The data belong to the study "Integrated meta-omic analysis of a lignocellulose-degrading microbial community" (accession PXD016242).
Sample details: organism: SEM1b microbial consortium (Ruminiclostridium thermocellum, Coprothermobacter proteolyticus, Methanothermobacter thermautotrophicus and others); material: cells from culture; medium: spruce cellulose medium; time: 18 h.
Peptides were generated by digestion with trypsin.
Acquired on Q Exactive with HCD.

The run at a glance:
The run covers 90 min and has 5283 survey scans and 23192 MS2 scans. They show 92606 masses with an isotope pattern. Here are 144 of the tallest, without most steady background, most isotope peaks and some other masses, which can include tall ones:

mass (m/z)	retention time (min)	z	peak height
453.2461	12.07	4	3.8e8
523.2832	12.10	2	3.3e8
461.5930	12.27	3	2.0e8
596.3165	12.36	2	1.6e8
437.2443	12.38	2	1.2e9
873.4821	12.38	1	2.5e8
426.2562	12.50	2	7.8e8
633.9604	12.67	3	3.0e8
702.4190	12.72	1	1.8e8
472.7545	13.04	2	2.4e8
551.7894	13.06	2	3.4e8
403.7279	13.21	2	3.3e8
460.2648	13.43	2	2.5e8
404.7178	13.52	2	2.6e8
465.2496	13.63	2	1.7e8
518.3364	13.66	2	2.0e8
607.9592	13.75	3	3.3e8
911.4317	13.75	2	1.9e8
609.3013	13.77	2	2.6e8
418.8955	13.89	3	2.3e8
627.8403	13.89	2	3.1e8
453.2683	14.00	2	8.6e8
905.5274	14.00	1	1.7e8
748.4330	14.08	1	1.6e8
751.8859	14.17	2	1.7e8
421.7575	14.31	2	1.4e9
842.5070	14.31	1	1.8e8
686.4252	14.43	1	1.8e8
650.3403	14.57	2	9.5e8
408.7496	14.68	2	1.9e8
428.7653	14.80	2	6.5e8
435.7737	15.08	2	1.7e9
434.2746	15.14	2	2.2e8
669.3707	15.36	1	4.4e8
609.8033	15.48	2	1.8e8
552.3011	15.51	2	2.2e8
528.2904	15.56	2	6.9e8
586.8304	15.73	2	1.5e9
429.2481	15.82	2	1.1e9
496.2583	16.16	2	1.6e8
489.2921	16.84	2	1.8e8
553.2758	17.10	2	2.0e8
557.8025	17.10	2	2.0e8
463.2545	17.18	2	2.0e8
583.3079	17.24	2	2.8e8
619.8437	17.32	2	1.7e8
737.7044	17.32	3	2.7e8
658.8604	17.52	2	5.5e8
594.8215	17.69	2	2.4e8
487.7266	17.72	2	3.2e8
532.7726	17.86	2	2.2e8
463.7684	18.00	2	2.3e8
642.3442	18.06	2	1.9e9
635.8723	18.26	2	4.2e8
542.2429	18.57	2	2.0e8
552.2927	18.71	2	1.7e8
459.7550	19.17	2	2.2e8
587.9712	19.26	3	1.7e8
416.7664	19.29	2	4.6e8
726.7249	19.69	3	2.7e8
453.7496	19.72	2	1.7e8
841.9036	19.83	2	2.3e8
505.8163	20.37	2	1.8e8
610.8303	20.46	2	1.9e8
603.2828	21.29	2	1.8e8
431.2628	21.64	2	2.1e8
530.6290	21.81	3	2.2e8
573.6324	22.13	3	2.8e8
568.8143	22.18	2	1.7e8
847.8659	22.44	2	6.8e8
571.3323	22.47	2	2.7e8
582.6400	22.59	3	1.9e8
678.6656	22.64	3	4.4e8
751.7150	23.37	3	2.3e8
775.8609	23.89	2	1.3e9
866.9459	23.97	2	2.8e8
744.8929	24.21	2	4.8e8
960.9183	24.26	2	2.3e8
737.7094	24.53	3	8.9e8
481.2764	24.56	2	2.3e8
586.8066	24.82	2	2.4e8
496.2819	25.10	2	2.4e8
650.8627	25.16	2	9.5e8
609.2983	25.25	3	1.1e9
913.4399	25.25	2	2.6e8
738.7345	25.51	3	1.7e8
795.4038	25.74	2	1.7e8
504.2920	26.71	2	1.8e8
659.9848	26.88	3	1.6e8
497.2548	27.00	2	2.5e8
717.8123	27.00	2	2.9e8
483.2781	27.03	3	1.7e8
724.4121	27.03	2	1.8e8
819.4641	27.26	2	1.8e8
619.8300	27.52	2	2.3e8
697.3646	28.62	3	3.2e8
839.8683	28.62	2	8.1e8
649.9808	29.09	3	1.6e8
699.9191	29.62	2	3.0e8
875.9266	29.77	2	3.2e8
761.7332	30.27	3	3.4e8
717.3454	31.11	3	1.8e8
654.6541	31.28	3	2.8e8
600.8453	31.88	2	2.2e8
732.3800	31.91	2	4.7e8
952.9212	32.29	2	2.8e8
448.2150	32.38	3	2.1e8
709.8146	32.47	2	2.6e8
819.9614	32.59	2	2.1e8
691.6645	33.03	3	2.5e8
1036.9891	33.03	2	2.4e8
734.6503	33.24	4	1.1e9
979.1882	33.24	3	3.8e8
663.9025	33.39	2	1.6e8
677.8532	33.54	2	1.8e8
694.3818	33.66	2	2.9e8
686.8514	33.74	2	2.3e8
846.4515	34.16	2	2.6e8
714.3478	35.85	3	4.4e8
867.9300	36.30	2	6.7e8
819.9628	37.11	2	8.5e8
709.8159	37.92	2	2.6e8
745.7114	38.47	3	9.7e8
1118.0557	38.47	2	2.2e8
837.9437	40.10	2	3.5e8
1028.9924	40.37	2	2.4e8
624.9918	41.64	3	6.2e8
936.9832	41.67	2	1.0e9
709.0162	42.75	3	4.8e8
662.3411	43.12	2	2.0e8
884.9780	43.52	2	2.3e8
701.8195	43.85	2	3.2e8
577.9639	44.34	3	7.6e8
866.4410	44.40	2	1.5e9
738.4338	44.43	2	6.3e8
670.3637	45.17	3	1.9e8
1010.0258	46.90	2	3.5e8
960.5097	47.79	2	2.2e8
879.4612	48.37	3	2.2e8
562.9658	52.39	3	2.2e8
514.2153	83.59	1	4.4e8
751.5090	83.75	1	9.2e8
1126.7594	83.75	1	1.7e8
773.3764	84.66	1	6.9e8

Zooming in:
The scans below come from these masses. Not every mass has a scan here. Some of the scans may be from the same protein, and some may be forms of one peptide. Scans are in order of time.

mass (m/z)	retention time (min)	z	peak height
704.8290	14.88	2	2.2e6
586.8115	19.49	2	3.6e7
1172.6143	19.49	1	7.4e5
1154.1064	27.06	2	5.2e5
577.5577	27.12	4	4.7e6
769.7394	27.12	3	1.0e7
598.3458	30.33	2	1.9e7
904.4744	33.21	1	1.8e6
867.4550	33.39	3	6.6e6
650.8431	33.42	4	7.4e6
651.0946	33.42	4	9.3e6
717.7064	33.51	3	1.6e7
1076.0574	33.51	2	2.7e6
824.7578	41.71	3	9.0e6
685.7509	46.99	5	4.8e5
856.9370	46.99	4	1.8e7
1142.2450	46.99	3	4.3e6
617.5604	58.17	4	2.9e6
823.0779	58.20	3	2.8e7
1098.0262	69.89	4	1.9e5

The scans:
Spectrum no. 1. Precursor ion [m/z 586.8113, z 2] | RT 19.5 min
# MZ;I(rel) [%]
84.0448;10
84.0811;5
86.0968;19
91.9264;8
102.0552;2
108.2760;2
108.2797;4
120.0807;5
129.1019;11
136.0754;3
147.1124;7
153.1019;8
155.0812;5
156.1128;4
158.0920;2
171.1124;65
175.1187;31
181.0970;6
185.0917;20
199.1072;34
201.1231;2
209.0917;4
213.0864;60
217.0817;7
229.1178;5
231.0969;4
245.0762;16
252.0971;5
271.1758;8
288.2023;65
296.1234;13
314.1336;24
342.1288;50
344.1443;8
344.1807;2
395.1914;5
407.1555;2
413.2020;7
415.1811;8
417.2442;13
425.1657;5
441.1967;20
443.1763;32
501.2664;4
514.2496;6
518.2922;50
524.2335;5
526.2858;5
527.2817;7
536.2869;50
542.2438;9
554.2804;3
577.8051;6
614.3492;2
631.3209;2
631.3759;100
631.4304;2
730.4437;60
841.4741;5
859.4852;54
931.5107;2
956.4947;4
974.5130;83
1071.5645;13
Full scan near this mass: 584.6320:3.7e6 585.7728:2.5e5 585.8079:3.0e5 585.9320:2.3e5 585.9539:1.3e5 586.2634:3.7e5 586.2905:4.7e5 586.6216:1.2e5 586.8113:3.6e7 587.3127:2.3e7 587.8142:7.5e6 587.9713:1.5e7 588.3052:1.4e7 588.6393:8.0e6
Peptide call: TPDEVLTEIR (firm, 99%)
Fragment ions: {"E-H2O immonium": 84.0448, "L/I immonium": 86.0968, "E immonium": 102.0552, "y1-NH3": 158.0920, "a2": 171.1124, "y1": 175.1187, "b2-H2O": 181.0970, "internal PD-CO": 185.0917, "b2": 199.1072, "internal EV-CO": 201.1231, "internal PD": 213.0864, "internal DE-CO": 217.0817, "internal EV": 229.1178, "internal TE": 231.0969, "internal DE": 245.0762, "y2-NH3": 271.1758, "y2": 288.2023, "b3-H2O": 296.1234, "b3": 314.1336, "internal PDE": 342.1288, "internal DEV": 344.1443, "internal LTE": 344.1807, "a4": 415.1811, "y3": 417.2442, "b4-H2O": 425.1657, "internal PDEV": 441.1967, "b4": 443.1763, "y4-NH3": 501.2664, "a5": 514.2496, "y4": 518.2922, "b5-H2O": 524.2335, "y9-H2O 2+": 527.2817, "y9 2+": 536.2869, "b5": 542.2438, "internal PDEVL": 554.2804, "prec-H2O 2+": 577.8051, "y5-NH3": 614.3492, "y5": 631.3759, "y6": 730.4437, "y7-H2O": 841.4741, "y7": 859.4852, "y8-H2O": 956.4947, "y8": 974.5130, "y9": 1071.5645}

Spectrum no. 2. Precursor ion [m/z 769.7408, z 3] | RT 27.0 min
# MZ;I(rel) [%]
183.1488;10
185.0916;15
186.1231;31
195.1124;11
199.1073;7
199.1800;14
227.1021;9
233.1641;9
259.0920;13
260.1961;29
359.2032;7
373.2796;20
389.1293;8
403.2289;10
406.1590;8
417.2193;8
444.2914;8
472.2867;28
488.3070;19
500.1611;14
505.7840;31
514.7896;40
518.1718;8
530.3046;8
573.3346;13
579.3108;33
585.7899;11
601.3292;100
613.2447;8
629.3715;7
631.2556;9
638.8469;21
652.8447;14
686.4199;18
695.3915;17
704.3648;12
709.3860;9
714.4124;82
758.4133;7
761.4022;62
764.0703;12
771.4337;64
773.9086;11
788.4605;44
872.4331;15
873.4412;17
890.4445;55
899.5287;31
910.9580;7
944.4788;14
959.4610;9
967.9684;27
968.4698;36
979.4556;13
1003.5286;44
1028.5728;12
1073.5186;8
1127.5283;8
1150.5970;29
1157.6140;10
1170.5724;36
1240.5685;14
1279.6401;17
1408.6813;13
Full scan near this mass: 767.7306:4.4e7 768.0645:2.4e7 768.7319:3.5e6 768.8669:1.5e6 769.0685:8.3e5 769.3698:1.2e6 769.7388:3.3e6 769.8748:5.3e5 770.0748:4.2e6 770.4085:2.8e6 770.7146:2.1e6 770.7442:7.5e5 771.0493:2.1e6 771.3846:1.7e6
Peptide call: RTTIEIGKEEFLEGTDDLLK (firm, 99%)
Fragment ions: {"internal GK": 186.1231, "internal EE": 259.0920, "y2": 260.1961, "b3": 359.2032, "y3": 373.2796, "internal GTDD": 389.1293, "internal EEF": 406.1590, "a4": 444.2914, "b4": 472.2867, "y4": 488.3070, "b9-H2O 2+": 505.7840, "b9 2+": 514.7896, "a5": 573.3346, "b10 2+": 579.3108, "b5": 601.3292, "b11 2+": 652.8447, "a6": 686.4199, "b12 2+": 709.3860, "b6": 714.4124, "y7": 761.4022, "prec-NH3 3+": 764.0703, "b7": 771.4337, "b13 2+": 773.9086, "y8-H2O": 872.4331, "y8-H2O 13C": 873.4412, "y8": 890.4445, "b8": 899.5287, "b17-NH3 2+": 959.4610, "b17 2+": 967.9684, "b17 2+ 13C": 968.4698, "y9": 1003.5286, "b9": 1028.5728, "y10": 1150.5970, "b10": 1157.6140, "y11": 1279.6401, "y12": 1408.6813}

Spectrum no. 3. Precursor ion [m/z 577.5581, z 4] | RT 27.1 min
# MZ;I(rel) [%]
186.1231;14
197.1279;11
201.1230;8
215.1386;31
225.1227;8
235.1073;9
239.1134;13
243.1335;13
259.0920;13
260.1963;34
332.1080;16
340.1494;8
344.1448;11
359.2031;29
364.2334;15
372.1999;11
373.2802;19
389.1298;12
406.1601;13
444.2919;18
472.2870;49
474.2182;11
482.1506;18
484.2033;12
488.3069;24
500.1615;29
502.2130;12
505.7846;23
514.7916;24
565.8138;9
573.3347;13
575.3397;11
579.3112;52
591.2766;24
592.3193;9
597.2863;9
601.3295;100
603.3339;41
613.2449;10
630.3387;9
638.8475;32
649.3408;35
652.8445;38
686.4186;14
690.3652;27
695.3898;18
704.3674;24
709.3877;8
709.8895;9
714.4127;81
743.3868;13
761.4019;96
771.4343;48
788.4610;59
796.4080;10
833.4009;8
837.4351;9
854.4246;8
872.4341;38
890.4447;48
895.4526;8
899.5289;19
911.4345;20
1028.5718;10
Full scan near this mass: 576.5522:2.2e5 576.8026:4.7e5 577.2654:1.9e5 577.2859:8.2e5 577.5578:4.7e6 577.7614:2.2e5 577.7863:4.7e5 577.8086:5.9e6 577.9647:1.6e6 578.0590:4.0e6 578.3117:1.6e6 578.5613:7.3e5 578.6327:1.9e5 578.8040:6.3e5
The same neutral mass as scan 2, at another charge and at about the same time. The peaks in common include that scan's b10 2+, b11 2+, b12 2+, y2, y3, y4, y7 and y8.
Peptide call: RTTIEIGKEEFLEGTDDLLK (firm, 99%)
Fragment ions: {"internal GK": 186.1231, "internal TI-H2O": 197.1279, "internal TI": 215.1386, "internal IE-H2O": 225.1227, "internal IE": 243.1335, "internal EE": 259.0920, "y2": 260.1963, "internal TDD": 332.1080, "internal DDL": 344.1448, "b3": 359.2031, "y7-H2O 2+": 372.1999, "y3": 373.2802, "internal GTDD": 389.1298, "internal EEF": 406.1601, "a4": 444.2919, "b4": 472.2870, "y4": 488.3069, "b9-H2O 2+": 505.7846, "b9 2+": 514.7916, "a5": 573.3347, "b10 2+": 579.3112, "b5": 601.3295, "y5": 603.3339, "b11 2+": 652.8445, "a6": 686.4186, "b12 2+": 709.3877, "b12 2+ 13C": 709.8895, "b6": 714.4127, "y7-H2O": 743.3868, "y7": 761.4019, "b7": 771.4343, "y8-H2O": 872.4341, "y8": 890.4447, "b8": 899.5289, "b9": 1028.5718}

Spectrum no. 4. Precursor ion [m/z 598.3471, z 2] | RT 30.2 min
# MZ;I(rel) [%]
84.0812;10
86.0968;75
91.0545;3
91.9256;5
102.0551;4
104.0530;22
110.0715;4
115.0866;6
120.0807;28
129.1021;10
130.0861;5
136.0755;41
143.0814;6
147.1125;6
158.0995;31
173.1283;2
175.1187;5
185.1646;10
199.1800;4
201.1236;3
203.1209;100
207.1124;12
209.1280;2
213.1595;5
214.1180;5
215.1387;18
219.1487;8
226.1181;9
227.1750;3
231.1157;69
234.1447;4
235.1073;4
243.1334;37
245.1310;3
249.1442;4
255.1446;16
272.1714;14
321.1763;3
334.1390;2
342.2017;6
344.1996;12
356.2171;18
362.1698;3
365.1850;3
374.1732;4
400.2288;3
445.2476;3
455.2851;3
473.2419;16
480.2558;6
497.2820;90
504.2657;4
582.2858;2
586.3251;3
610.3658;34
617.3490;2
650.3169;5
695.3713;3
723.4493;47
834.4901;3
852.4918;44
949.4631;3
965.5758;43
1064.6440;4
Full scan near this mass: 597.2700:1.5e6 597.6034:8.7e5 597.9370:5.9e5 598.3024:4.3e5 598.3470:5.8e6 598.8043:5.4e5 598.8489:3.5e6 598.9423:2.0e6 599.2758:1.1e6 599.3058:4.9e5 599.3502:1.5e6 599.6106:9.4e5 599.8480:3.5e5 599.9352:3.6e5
Peptide call: MVIELLPQPR (firm, 99%)
Fragment ions: {"L/I immonium": 86.0968, "E immonium": 102.0551, "M immonium": 104.0530, "y1": 175.1187, "internal VI-CO": 185.1646, "internal LL-CO": 199.1800, "a2": 203.1209, "internal VI": 213.1595, "internal IE-CO": 215.1387, "internal PQ": 226.1181, "internal LL": 227.1750, "b2": 231.1157, "internal IE": 243.1334, "y2-NH3": 255.1446, "y2": 272.1714, "internal VIE": 342.2017, "b3": 344.1996, "internal IEL": 356.2171, "y3": 400.2288, "a4": 445.2476, "internal VIEL": 455.2851, "b4": 473.2419, "y4-NH3": 480.2558, "y4": 497.2820, "b5": 586.3251, "y5": 610.3658, "y6": 723.4493, "y7": 852.4918, "y8": 965.5758, "y9": 1064.6440}

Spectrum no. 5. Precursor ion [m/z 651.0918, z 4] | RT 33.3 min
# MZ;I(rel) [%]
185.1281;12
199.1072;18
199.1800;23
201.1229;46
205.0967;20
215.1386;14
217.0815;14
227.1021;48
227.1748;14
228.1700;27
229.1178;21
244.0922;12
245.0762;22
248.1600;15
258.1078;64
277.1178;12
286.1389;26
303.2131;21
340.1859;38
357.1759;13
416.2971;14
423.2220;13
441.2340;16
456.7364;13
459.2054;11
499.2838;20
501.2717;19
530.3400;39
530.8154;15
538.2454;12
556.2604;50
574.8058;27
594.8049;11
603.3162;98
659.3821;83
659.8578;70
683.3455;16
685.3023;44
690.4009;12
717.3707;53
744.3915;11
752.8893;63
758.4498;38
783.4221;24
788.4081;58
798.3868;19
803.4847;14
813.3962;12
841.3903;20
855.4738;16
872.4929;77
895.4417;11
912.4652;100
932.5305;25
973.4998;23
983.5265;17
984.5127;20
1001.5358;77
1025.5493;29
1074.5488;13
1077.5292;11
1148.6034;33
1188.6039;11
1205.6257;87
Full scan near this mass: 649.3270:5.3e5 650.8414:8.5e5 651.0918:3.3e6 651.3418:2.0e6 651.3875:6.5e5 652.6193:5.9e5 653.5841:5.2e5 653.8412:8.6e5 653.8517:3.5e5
Peptide call: VKPELTDELAADLGFENVENLRK via the M+1 peak (firm, 99%)
Fragment ions: {"internal LA": 185.1281, "internal PE-CO": 199.1072, "internal DL-CO": 201.1229, "internal GF": 205.0967, "internal LT": 215.1386, "internal TD": 217.0815, "internal PE": 227.1021, "b2": 228.1700, "internal DL": 229.1178, "internal EN": 244.0922, "internal DE": 245.0762, "internal AAD": 258.1078, "internal FE": 277.1178, "internal DLG": 286.1389, "y2": 303.2131, "internal PEL": 340.1859, "internal ENL": 357.1759, "y3": 416.2971, "internal PELT": 441.2340, "b8 2+": 456.7364, "internal ELTD": 459.2054, "y8 2+": 501.2717, "y4": 530.3400, "internal PELTD": 556.2604, "y9 2+": 574.8058, "y10-NH3 2+": 594.8049, "y10 2+": 603.3162, "y5": 659.3821, "y11 2+": 659.8578, "internal PELTDE": 685.3023, "y12 2+": 717.3707, "y13 2+": 752.8893, "y6": 758.4498, "b7": 783.4221, "y14 2+": 788.4081, "y7-NH3": 855.4738, "y7": 872.4929, "b8-NH3": 895.4417, "b8": 912.4652, "y8-H2O": 983.5265, "y8-NH3": 984.5127, "y8": 1001.5358, "b9": 1025.5493, "y9": 1148.6034, "y10-NH3": 1188.6039, "y10": 1205.6257}

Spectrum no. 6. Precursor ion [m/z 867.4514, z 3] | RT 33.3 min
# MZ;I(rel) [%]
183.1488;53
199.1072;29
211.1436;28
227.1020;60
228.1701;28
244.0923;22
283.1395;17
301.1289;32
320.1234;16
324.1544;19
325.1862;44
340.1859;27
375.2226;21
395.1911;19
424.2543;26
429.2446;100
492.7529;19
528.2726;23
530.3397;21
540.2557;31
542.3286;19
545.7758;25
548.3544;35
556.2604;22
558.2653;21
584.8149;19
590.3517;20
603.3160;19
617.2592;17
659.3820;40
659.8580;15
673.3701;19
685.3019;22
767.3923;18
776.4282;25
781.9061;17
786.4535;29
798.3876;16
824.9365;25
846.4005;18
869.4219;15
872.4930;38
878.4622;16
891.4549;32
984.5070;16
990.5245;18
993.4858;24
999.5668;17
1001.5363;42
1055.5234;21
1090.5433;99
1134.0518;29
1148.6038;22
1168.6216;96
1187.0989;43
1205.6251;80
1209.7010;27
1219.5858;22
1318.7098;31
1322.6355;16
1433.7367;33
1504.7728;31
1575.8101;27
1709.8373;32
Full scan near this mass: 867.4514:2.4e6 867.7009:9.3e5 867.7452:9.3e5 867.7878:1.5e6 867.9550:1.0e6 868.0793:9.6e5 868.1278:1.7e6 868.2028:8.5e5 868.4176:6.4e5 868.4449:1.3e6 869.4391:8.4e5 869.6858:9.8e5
Peptide call: VKPELTDELAADLGFENVENLRK (good, 90%)
Fragment ions: {"b2-NH3": 211.1436, "b2": 228.1701, "internal PEL": 340.1859, "y8-NH3 2+": 492.7529, "y4": 530.3397, "internal PELTD": 556.2604, "y10 2+": 603.3160, "y5": 659.3820, "y11 2+": 659.8580, "internal PELTDE": 685.3019, "y7": 872.4930, "y8-NH3": 984.5070, "y8": 1001.5363, "y9": 1148.6038, "y21 2+": 1187.0989, "y10": 1205.6251, "y11": 1318.7098, "y12": 1433.7367, "y13": 1504.7728, "y14": 1575.8101}

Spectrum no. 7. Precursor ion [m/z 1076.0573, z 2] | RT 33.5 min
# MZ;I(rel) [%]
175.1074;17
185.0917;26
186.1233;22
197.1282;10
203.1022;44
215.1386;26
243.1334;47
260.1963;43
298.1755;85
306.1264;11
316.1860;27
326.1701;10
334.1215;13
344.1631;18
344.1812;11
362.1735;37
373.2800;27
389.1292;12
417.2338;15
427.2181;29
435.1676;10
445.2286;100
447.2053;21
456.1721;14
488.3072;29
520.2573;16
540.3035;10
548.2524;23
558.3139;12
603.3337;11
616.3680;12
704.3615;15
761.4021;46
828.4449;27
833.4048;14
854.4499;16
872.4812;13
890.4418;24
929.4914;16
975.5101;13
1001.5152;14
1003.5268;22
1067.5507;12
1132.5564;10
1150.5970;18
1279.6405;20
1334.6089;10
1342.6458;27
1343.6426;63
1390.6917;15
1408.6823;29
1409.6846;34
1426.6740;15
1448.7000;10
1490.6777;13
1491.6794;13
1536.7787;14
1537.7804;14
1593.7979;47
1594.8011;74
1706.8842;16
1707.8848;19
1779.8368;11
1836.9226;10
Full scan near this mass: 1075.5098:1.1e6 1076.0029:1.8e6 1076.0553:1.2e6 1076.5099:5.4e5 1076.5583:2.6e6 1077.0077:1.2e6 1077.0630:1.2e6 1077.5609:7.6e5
Relative to scan 2, the neutral mass is about 156.10 Da lighter. Shared peaks include that scan's y3, y4, y7, y8, y9, y10, y11 and y12. Shifted by that mass: scan 2's b3 to 203.1022 (b2 here), b4 to 316.1860 (b3 here), b5 to 445.2286 (b4 here), b6 to 558.3139 (b5 here), b10 to 1001.5152 (b9 here).
Peptide call: TTIEIGKEEFLEGTDDLLK (firm, 99%)
Fragment ions: {"a2": 175.1074, "b2-H2O": 185.0917, "internal GK": 186.1233, "internal TI-H2O": 197.1282, "b2": 203.1022, "internal TI": 215.1386, "internal IE": 243.1334, "y2": 260.1963, "b3-H2O": 298.1755, "b3": 316.1860, "internal TIE-H2O": 326.1701, "internal TIE": 344.1812, "y3": 373.2800, "internal GTDD": 389.1292, "a4": 417.2338, "b4-H2O": 427.2181, "b4": 445.2286, "y4": 488.3072, "b5-H2O": 540.3035, "b5": 558.3139, "y5": 603.3337, "y7": 761.4021, "y8": 890.4418, "b9": 1001.5152, "y9": 1003.5268, "prec-NH3 2+": 1067.5507, "y10": 1150.5970, "y11": 1279.6405, "y12": 1408.6823, "y12 13C": 1409.6846, "y13": 1536.7787, "y13 13C": 1537.7804, "y14": 1593.7979, "y14 13C": 1594.8011, "y15": 1706.8842, "y15 13C": 1707.8848}

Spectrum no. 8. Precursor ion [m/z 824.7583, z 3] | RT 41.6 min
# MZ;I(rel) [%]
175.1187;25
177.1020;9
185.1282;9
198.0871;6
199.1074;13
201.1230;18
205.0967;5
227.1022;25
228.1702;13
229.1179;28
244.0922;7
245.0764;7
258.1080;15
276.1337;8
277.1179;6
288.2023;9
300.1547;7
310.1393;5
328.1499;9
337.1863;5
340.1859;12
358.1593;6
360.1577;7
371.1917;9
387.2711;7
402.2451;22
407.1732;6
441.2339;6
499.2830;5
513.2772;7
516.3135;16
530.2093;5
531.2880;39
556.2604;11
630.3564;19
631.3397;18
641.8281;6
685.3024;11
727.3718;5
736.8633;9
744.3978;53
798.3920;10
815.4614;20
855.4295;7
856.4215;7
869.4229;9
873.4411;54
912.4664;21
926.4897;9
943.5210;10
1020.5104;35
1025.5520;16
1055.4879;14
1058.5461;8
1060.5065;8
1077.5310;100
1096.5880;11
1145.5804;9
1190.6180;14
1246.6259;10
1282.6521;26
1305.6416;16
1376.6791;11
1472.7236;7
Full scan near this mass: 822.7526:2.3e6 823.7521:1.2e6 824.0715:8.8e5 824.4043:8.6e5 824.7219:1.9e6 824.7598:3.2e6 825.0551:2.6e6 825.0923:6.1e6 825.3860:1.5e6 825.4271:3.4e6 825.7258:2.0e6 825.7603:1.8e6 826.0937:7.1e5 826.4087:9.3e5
Relative to scan 6, the neutral mass is about 128.08 Da lighter. Recurring here: scan 6's b2. Moved by the same mass: that scan's y7 to 744.3978 (y6 here), y8 to 873.4411 (y7 here), y9 to 1020.5104 (y8 here), y10 to 1077.5310 (y9 here), y11 to 1190.6180 (y10 here).
Peptide call: VKPELTDELAADLGFENVENLR (firm, 99%)
Fragment ions: {"y1": 175.1187, "internal GF-CO": 177.1020, "internal LA": 185.1282, "internal PE-CO": 199.1074, "internal DL-CO": 201.1230, "internal GF": 205.0967, "internal PE": 227.1022, "b2": 228.1702, "internal DL": 229.1179, "internal EN": 244.0922, "internal DE": 245.0764, "internal AAD": 258.1080, "internal FE": 277.1179, "y2": 288.2023, "internal ADL": 300.1547, "internal PEL": 340.1859, "internal DEL": 358.1593, "internal LAAD": 371.1917, "y3": 402.2451, "internal PELT": 441.2339, "b9 2+": 513.2772, "y4": 531.2880, "internal PELTD": 556.2604, "y5": 630.3564, "b12 2+": 641.8281, "internal PELTDE": 685.3024, "y6-NH3": 727.3718, "y6": 744.3978, "y7-H2O": 855.4295, "y7-NH3": 856.4215, "y7": 873.4411, "b8": 912.4664, "y8": 1020.5104, "b9": 1025.5520, "y9-NH3": 1060.5065, "y9": 1077.5310, "b10": 1096.5880, "y10": 1190.6180, "b12": 1282.6521, "y11": 1305.6416, "y12": 1376.6791}

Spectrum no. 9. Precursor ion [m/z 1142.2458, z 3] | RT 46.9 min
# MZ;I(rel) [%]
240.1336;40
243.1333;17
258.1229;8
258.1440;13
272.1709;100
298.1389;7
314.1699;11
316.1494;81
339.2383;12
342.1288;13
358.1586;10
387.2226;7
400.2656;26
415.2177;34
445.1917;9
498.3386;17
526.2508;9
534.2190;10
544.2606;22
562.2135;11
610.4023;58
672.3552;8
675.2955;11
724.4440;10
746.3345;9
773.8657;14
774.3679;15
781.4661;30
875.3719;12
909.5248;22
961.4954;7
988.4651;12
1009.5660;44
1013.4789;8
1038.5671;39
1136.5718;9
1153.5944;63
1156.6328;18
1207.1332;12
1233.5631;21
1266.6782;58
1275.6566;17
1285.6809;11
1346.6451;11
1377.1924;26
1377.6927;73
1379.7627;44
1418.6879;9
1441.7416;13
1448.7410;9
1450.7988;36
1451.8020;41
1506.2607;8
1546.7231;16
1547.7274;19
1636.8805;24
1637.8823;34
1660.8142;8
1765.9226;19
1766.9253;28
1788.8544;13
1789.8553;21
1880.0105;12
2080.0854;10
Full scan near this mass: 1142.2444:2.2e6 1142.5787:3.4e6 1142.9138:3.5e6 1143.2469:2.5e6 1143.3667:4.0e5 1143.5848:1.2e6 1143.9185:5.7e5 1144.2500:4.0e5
Peptide call: SVEVEKPEDGYLAEIEWALLDEQGNPLKPR (firm, 99%)
Fragment ions: {"internal EK-H2O": 240.1336, "internal EI": 243.1333, "internal WA": 258.1229, "internal EK": 258.1440, "y2": 272.1709, "b3-H2O": 298.1389, "internal LAE": 314.1699, "b3": 316.1494, "internal PLK": 339.2383, "internal PED": 342.1288, "internal EVE": 358.1586, "a4": 387.2226, "y3": 400.2656, "b4": 415.2177, "b5-H2O": 526.2508, "b5": 544.2606, "internal PEDGY": 562.2135, "y5": 610.4023, "b6": 672.3552, "internal PEDGYL": 675.2955, "y6": 724.4440, "b14 2+": 773.8657, "b14 2+ 13C": 774.3679, "y7": 781.4661, "y8": 909.5248, "b9": 1013.4789, "y9": 1038.5671, "b20 2+": 1136.5718, "y10": 1153.5944, "b11": 1233.5631, "y11": 1266.6782, "b12": 1346.6451, "y24 2+": 1377.1924, "y24 2+ 13C": 1377.6927, "y12": 1379.7627, "y13": 1450.7988, "y13 13C": 1451.8020, "b14": 1546.7231, "b14 13C": 1547.7274, "y14": 1636.8805, "y14 13C": 1637.8823, "y15": 1765.9226, "y15 13C": 1766.9253, "b16": 1788.8544, "b16 13C": 1789.8553}

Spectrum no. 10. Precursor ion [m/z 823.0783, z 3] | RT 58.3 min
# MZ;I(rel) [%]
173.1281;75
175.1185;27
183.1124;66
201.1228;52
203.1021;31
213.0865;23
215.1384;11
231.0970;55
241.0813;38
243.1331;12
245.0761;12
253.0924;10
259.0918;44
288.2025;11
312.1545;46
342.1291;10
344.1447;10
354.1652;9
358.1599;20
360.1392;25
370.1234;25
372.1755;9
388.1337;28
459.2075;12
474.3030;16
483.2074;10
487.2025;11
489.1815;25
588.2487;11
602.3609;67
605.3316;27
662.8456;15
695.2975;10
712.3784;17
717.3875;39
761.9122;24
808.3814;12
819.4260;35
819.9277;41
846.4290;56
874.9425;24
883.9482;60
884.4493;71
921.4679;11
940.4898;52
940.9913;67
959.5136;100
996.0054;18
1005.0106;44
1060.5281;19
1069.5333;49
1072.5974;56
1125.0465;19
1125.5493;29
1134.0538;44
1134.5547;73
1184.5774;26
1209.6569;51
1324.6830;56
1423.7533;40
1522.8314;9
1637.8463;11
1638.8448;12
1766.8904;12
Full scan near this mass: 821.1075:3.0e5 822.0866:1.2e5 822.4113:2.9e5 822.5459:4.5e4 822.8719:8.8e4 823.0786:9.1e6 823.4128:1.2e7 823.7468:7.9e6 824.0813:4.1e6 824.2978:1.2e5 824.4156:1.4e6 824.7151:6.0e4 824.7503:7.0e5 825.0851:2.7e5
Peptide call: VTEEEIEDVVDHLLEDQSVIR (firm, 99%)
Fragment ions: {"a2": 173.1281, "y1": 175.1185, "b2-H2O": 183.1124, "b2": 201.1228, "internal TE-CO": 203.1021, "internal TE-H2O": 213.0865, "internal EI-CO": 215.1384, "internal TE": 231.0970, "internal EE-H2O": 241.0813, "internal EI": 243.1331, "internal ED": 245.0761, "internal DH": 253.0924, "internal EE": 259.0918, "y2": 288.2025, "b3-H2O": 312.1545, "internal TEE-H2O": 342.1291, "internal EDV": 344.1447, "internal EEI-H2O": 354.1652, "internal IED": 358.1599, "internal TEE": 360.1392, "internal EEE-H2O": 370.1234, "internal EEI": 372.1755, "internal EEE": 388.1337, "b4": 459.2075, "y4": 474.3030, "internal EIED": 487.2025, "internal TEEE": 489.1815, "b5": 588.2487, "y5": 602.3609, "y10 2+": 605.3316, "y11 2+": 662.8456, "y12 2+": 712.3784, "y6": 717.3875, "y13 2+": 761.9122, "y14 2+": 819.4260, "y14 2+ 13C": 819.9277, "y7": 846.4290, "y15-H2O 2+": 874.9425, "y15 2+": 883.9482, "y15 2+ 13C": 884.4493, "y16 2+": 940.4898, "y16 2+ 13C": 940.9913, "y8": 959.5136, "y17-H2O 2+": 996.0054, "y17 2+": 1005.0106, "y18-H2O 2+": 1060.5281, "y18 2+": 1069.5333, "y9": 1072.5974, "y19-H2O 2+": 1125.0465, "y19-H2O 2+ 13C": 1125.5493, "y19 2+": 1134.0538, "y19 2+ 13C": 1134.5547, "y20 2+": 1184.5774, "y10": 1209.6569, "y11": 1324.6830, "y12": 1423.7533, "y13": 1522.8314, "y14": 1637.8463, "y14 13C": 1638.8448, "y15": 1766.8904}

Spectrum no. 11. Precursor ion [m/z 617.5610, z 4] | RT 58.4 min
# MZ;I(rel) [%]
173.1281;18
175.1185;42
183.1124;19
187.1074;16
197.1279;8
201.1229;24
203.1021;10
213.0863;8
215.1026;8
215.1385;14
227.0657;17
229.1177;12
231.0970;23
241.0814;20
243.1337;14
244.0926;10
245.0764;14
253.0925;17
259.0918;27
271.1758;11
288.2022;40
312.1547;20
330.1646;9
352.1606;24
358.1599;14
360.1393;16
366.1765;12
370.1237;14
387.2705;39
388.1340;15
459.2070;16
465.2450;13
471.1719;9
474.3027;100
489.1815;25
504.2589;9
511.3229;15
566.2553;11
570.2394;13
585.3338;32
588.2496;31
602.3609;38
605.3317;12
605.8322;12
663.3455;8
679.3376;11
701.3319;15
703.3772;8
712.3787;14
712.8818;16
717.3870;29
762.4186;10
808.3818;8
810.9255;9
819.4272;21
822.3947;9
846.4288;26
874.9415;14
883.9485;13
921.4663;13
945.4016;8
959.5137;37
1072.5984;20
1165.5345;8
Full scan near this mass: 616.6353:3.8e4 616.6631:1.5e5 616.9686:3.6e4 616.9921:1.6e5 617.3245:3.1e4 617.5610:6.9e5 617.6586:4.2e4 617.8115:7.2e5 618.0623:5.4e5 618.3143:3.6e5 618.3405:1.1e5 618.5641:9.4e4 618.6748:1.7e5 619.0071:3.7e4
Same neutral mass as scan 10, in a different charge state and at about the same time. Shared peaks include scan 10's y6, y7, y8, y9, y10 2+, y12 2+, y14 2+ and y15 2+.
Peptide call: VTEEEIEDVVDHLLEDQSVIR (firm, 99%)
Fragment ions: {"a2": 173.1281, "y1": 175.1185, "b2-H2O": 183.1124, "internal SV": 187.1074, "b2": 201.1229, "internal TE-CO": 203.1021, "internal TE-H2O": 213.0863, "internal DV": 215.1026, "internal EI-CO": 215.1385, "internal ED-H2O": 227.0657, "internal TE": 231.0970, "internal EE-H2O": 241.0814, "internal EI": 243.1337, "internal DQ": 244.0926, "internal ED": 245.0764, "internal DH": 253.0925, "internal EE": 259.0918, "y2-NH3": 271.1758, "y2": 288.2022, "b3-H2O": 312.1547, "b3": 330.1646, "internal VDH": 352.1606, "internal IED": 358.1599, "internal TEE": 360.1393, "internal DHL": 366.1765, "internal EEE-H2O": 370.1237, "y3": 387.2705, "internal EEE": 388.1340, "b4": 459.2070, "internal VDHL": 465.2450, "y4": 474.3027, "internal TEEE": 489.1815, "b5-H2O": 570.2394, "y5-NH3": 585.3338, "b5": 588.2496, "y5": 602.3609, "y10 2+": 605.3317, "y10 2+ 13C": 605.8322, "b6": 701.3319, "y12-H2O 2+": 703.3772, "y12 2+": 712.3787, "y12 2+ 13C": 712.8818, "y6": 717.3870, "y14 2+": 819.4272, "y7": 846.4288, "y15-H2O 2+": 874.9415, "y15 2+": 883.9485, "b8": 945.4016, "y8": 959.5137, "y9": 1072.5984}

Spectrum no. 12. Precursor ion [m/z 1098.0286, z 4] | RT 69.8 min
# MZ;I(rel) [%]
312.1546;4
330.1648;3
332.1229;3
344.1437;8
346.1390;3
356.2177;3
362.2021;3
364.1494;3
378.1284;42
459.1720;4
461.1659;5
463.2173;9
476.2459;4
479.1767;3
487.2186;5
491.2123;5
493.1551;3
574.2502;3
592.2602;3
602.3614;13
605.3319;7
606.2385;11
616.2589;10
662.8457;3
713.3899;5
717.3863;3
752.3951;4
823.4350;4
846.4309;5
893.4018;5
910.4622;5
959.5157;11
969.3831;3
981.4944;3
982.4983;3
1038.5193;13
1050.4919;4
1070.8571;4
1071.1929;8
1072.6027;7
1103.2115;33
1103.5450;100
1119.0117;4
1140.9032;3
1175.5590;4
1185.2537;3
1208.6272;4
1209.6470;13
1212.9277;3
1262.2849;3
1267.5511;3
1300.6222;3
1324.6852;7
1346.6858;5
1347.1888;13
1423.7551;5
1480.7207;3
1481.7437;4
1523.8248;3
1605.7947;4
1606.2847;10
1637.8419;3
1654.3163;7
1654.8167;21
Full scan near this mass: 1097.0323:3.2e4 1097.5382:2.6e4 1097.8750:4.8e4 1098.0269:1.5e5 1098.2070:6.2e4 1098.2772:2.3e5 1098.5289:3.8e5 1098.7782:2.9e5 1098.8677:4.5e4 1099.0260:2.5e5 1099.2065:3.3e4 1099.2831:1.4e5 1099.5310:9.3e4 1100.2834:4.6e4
Peptide call: FDDIDFSKLPPYEEPKVTEEEIEDVVDHLLEDQSVIR via the M+1 peak (good, 90%)
Fragment ions: {"internal VTE-H2O": 312.1546, "internal VTE": 330.1648, "internal DDI": 344.1437, "internal LLE": 356.2177, "b3": 378.1284, "internal DDID": 459.1720, "a4": 463.2173, "internal PPYE": 487.2186, "b4": 491.2123, "y5": 602.3614, "y10 2+": 605.3319, "b5": 606.2385, "internal PPYEE": 616.2589, "y11 2+": 662.8457, "y6": 717.3863, "y7": 846.4309, "y8": 959.5157, "y26 3+": 1038.5193, "y27 3+": 1070.8571, "y27 3+ 13C": 1071.1929, "y9": 1072.6027, "y28 3+": 1103.2115, "y28 3+ 13C": 1103.5450, "y29 3+": 1140.9032, "y20-H2O 2+": 1175.5590, "y10": 1209.6470, "y11": 1324.6852, "y23 2+": 1346.6858, "y23 2+ 13C": 1347.1888, "y12": 1423.7551, "y27 2+": 1605.7947, "y27 2+ 13C": 1606.2847, "y14": 1637.8419, "y28 2+": 1654.3163, "y28 2+ 13C": 1654.8167}

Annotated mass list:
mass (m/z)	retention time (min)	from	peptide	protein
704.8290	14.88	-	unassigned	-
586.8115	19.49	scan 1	TPDEVLTEIR	tig
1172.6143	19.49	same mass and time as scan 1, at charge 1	TPDEVLTEIR	tig
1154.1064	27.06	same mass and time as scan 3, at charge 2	RTTIEIGKEEFLEGTDDLLK	tig
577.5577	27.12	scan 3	RTTIEIGKEEFLEGTDDLLK	tig
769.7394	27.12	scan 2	RTTIEIGKEEFLEGTDDLLK	tig
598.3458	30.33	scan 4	MVIELLPQPR	tig
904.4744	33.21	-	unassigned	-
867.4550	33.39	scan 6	VKPELTDELAADLGFENVENLRK	tig
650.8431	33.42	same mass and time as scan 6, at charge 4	VKPELTDELAADLGFENVENLRK	tig
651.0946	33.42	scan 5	VKPELTDELAADLGFENVENLRK via the M+1 peak	tig
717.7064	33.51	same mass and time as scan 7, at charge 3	TTIEIGKEEFLEGTDDLLK	tig
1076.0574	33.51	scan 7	TTIEIGKEEFLEGTDDLLK	tig
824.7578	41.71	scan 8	VKPELTDELAADLGFENVENLR	tig
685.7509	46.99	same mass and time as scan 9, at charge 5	SVEVEKPEDGYLAEIEWALLDEQGNPLKPR	tig
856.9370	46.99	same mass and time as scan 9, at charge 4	SVEVEKPEDGYLAEIEWALLDEQGNPLKPR	tig
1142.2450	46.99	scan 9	SVEVEKPEDGYLAEIEWALLDEQGNPLKPR	tig
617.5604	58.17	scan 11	VTEEEIEDVVDHLLEDQSVIR	tig
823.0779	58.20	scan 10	VTEEEIEDVVDHLLEDQSVIR	tig
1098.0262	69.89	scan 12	FDDIDFSKLPPYEEPKVTEEEIEDVVDHLLEDQSVIR via the M+1 peak	tig

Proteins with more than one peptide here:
- Scans 1, 2, 3, 4, 5, 6, 7, 8, 9, 10, 11 and 12: 9 peptides of Trigger factor (tig, B5Y8Q5, Coprothermobacter proteolyticus). These scans cover residues 104-200, 230-252 and 323-332 of its 399 residues.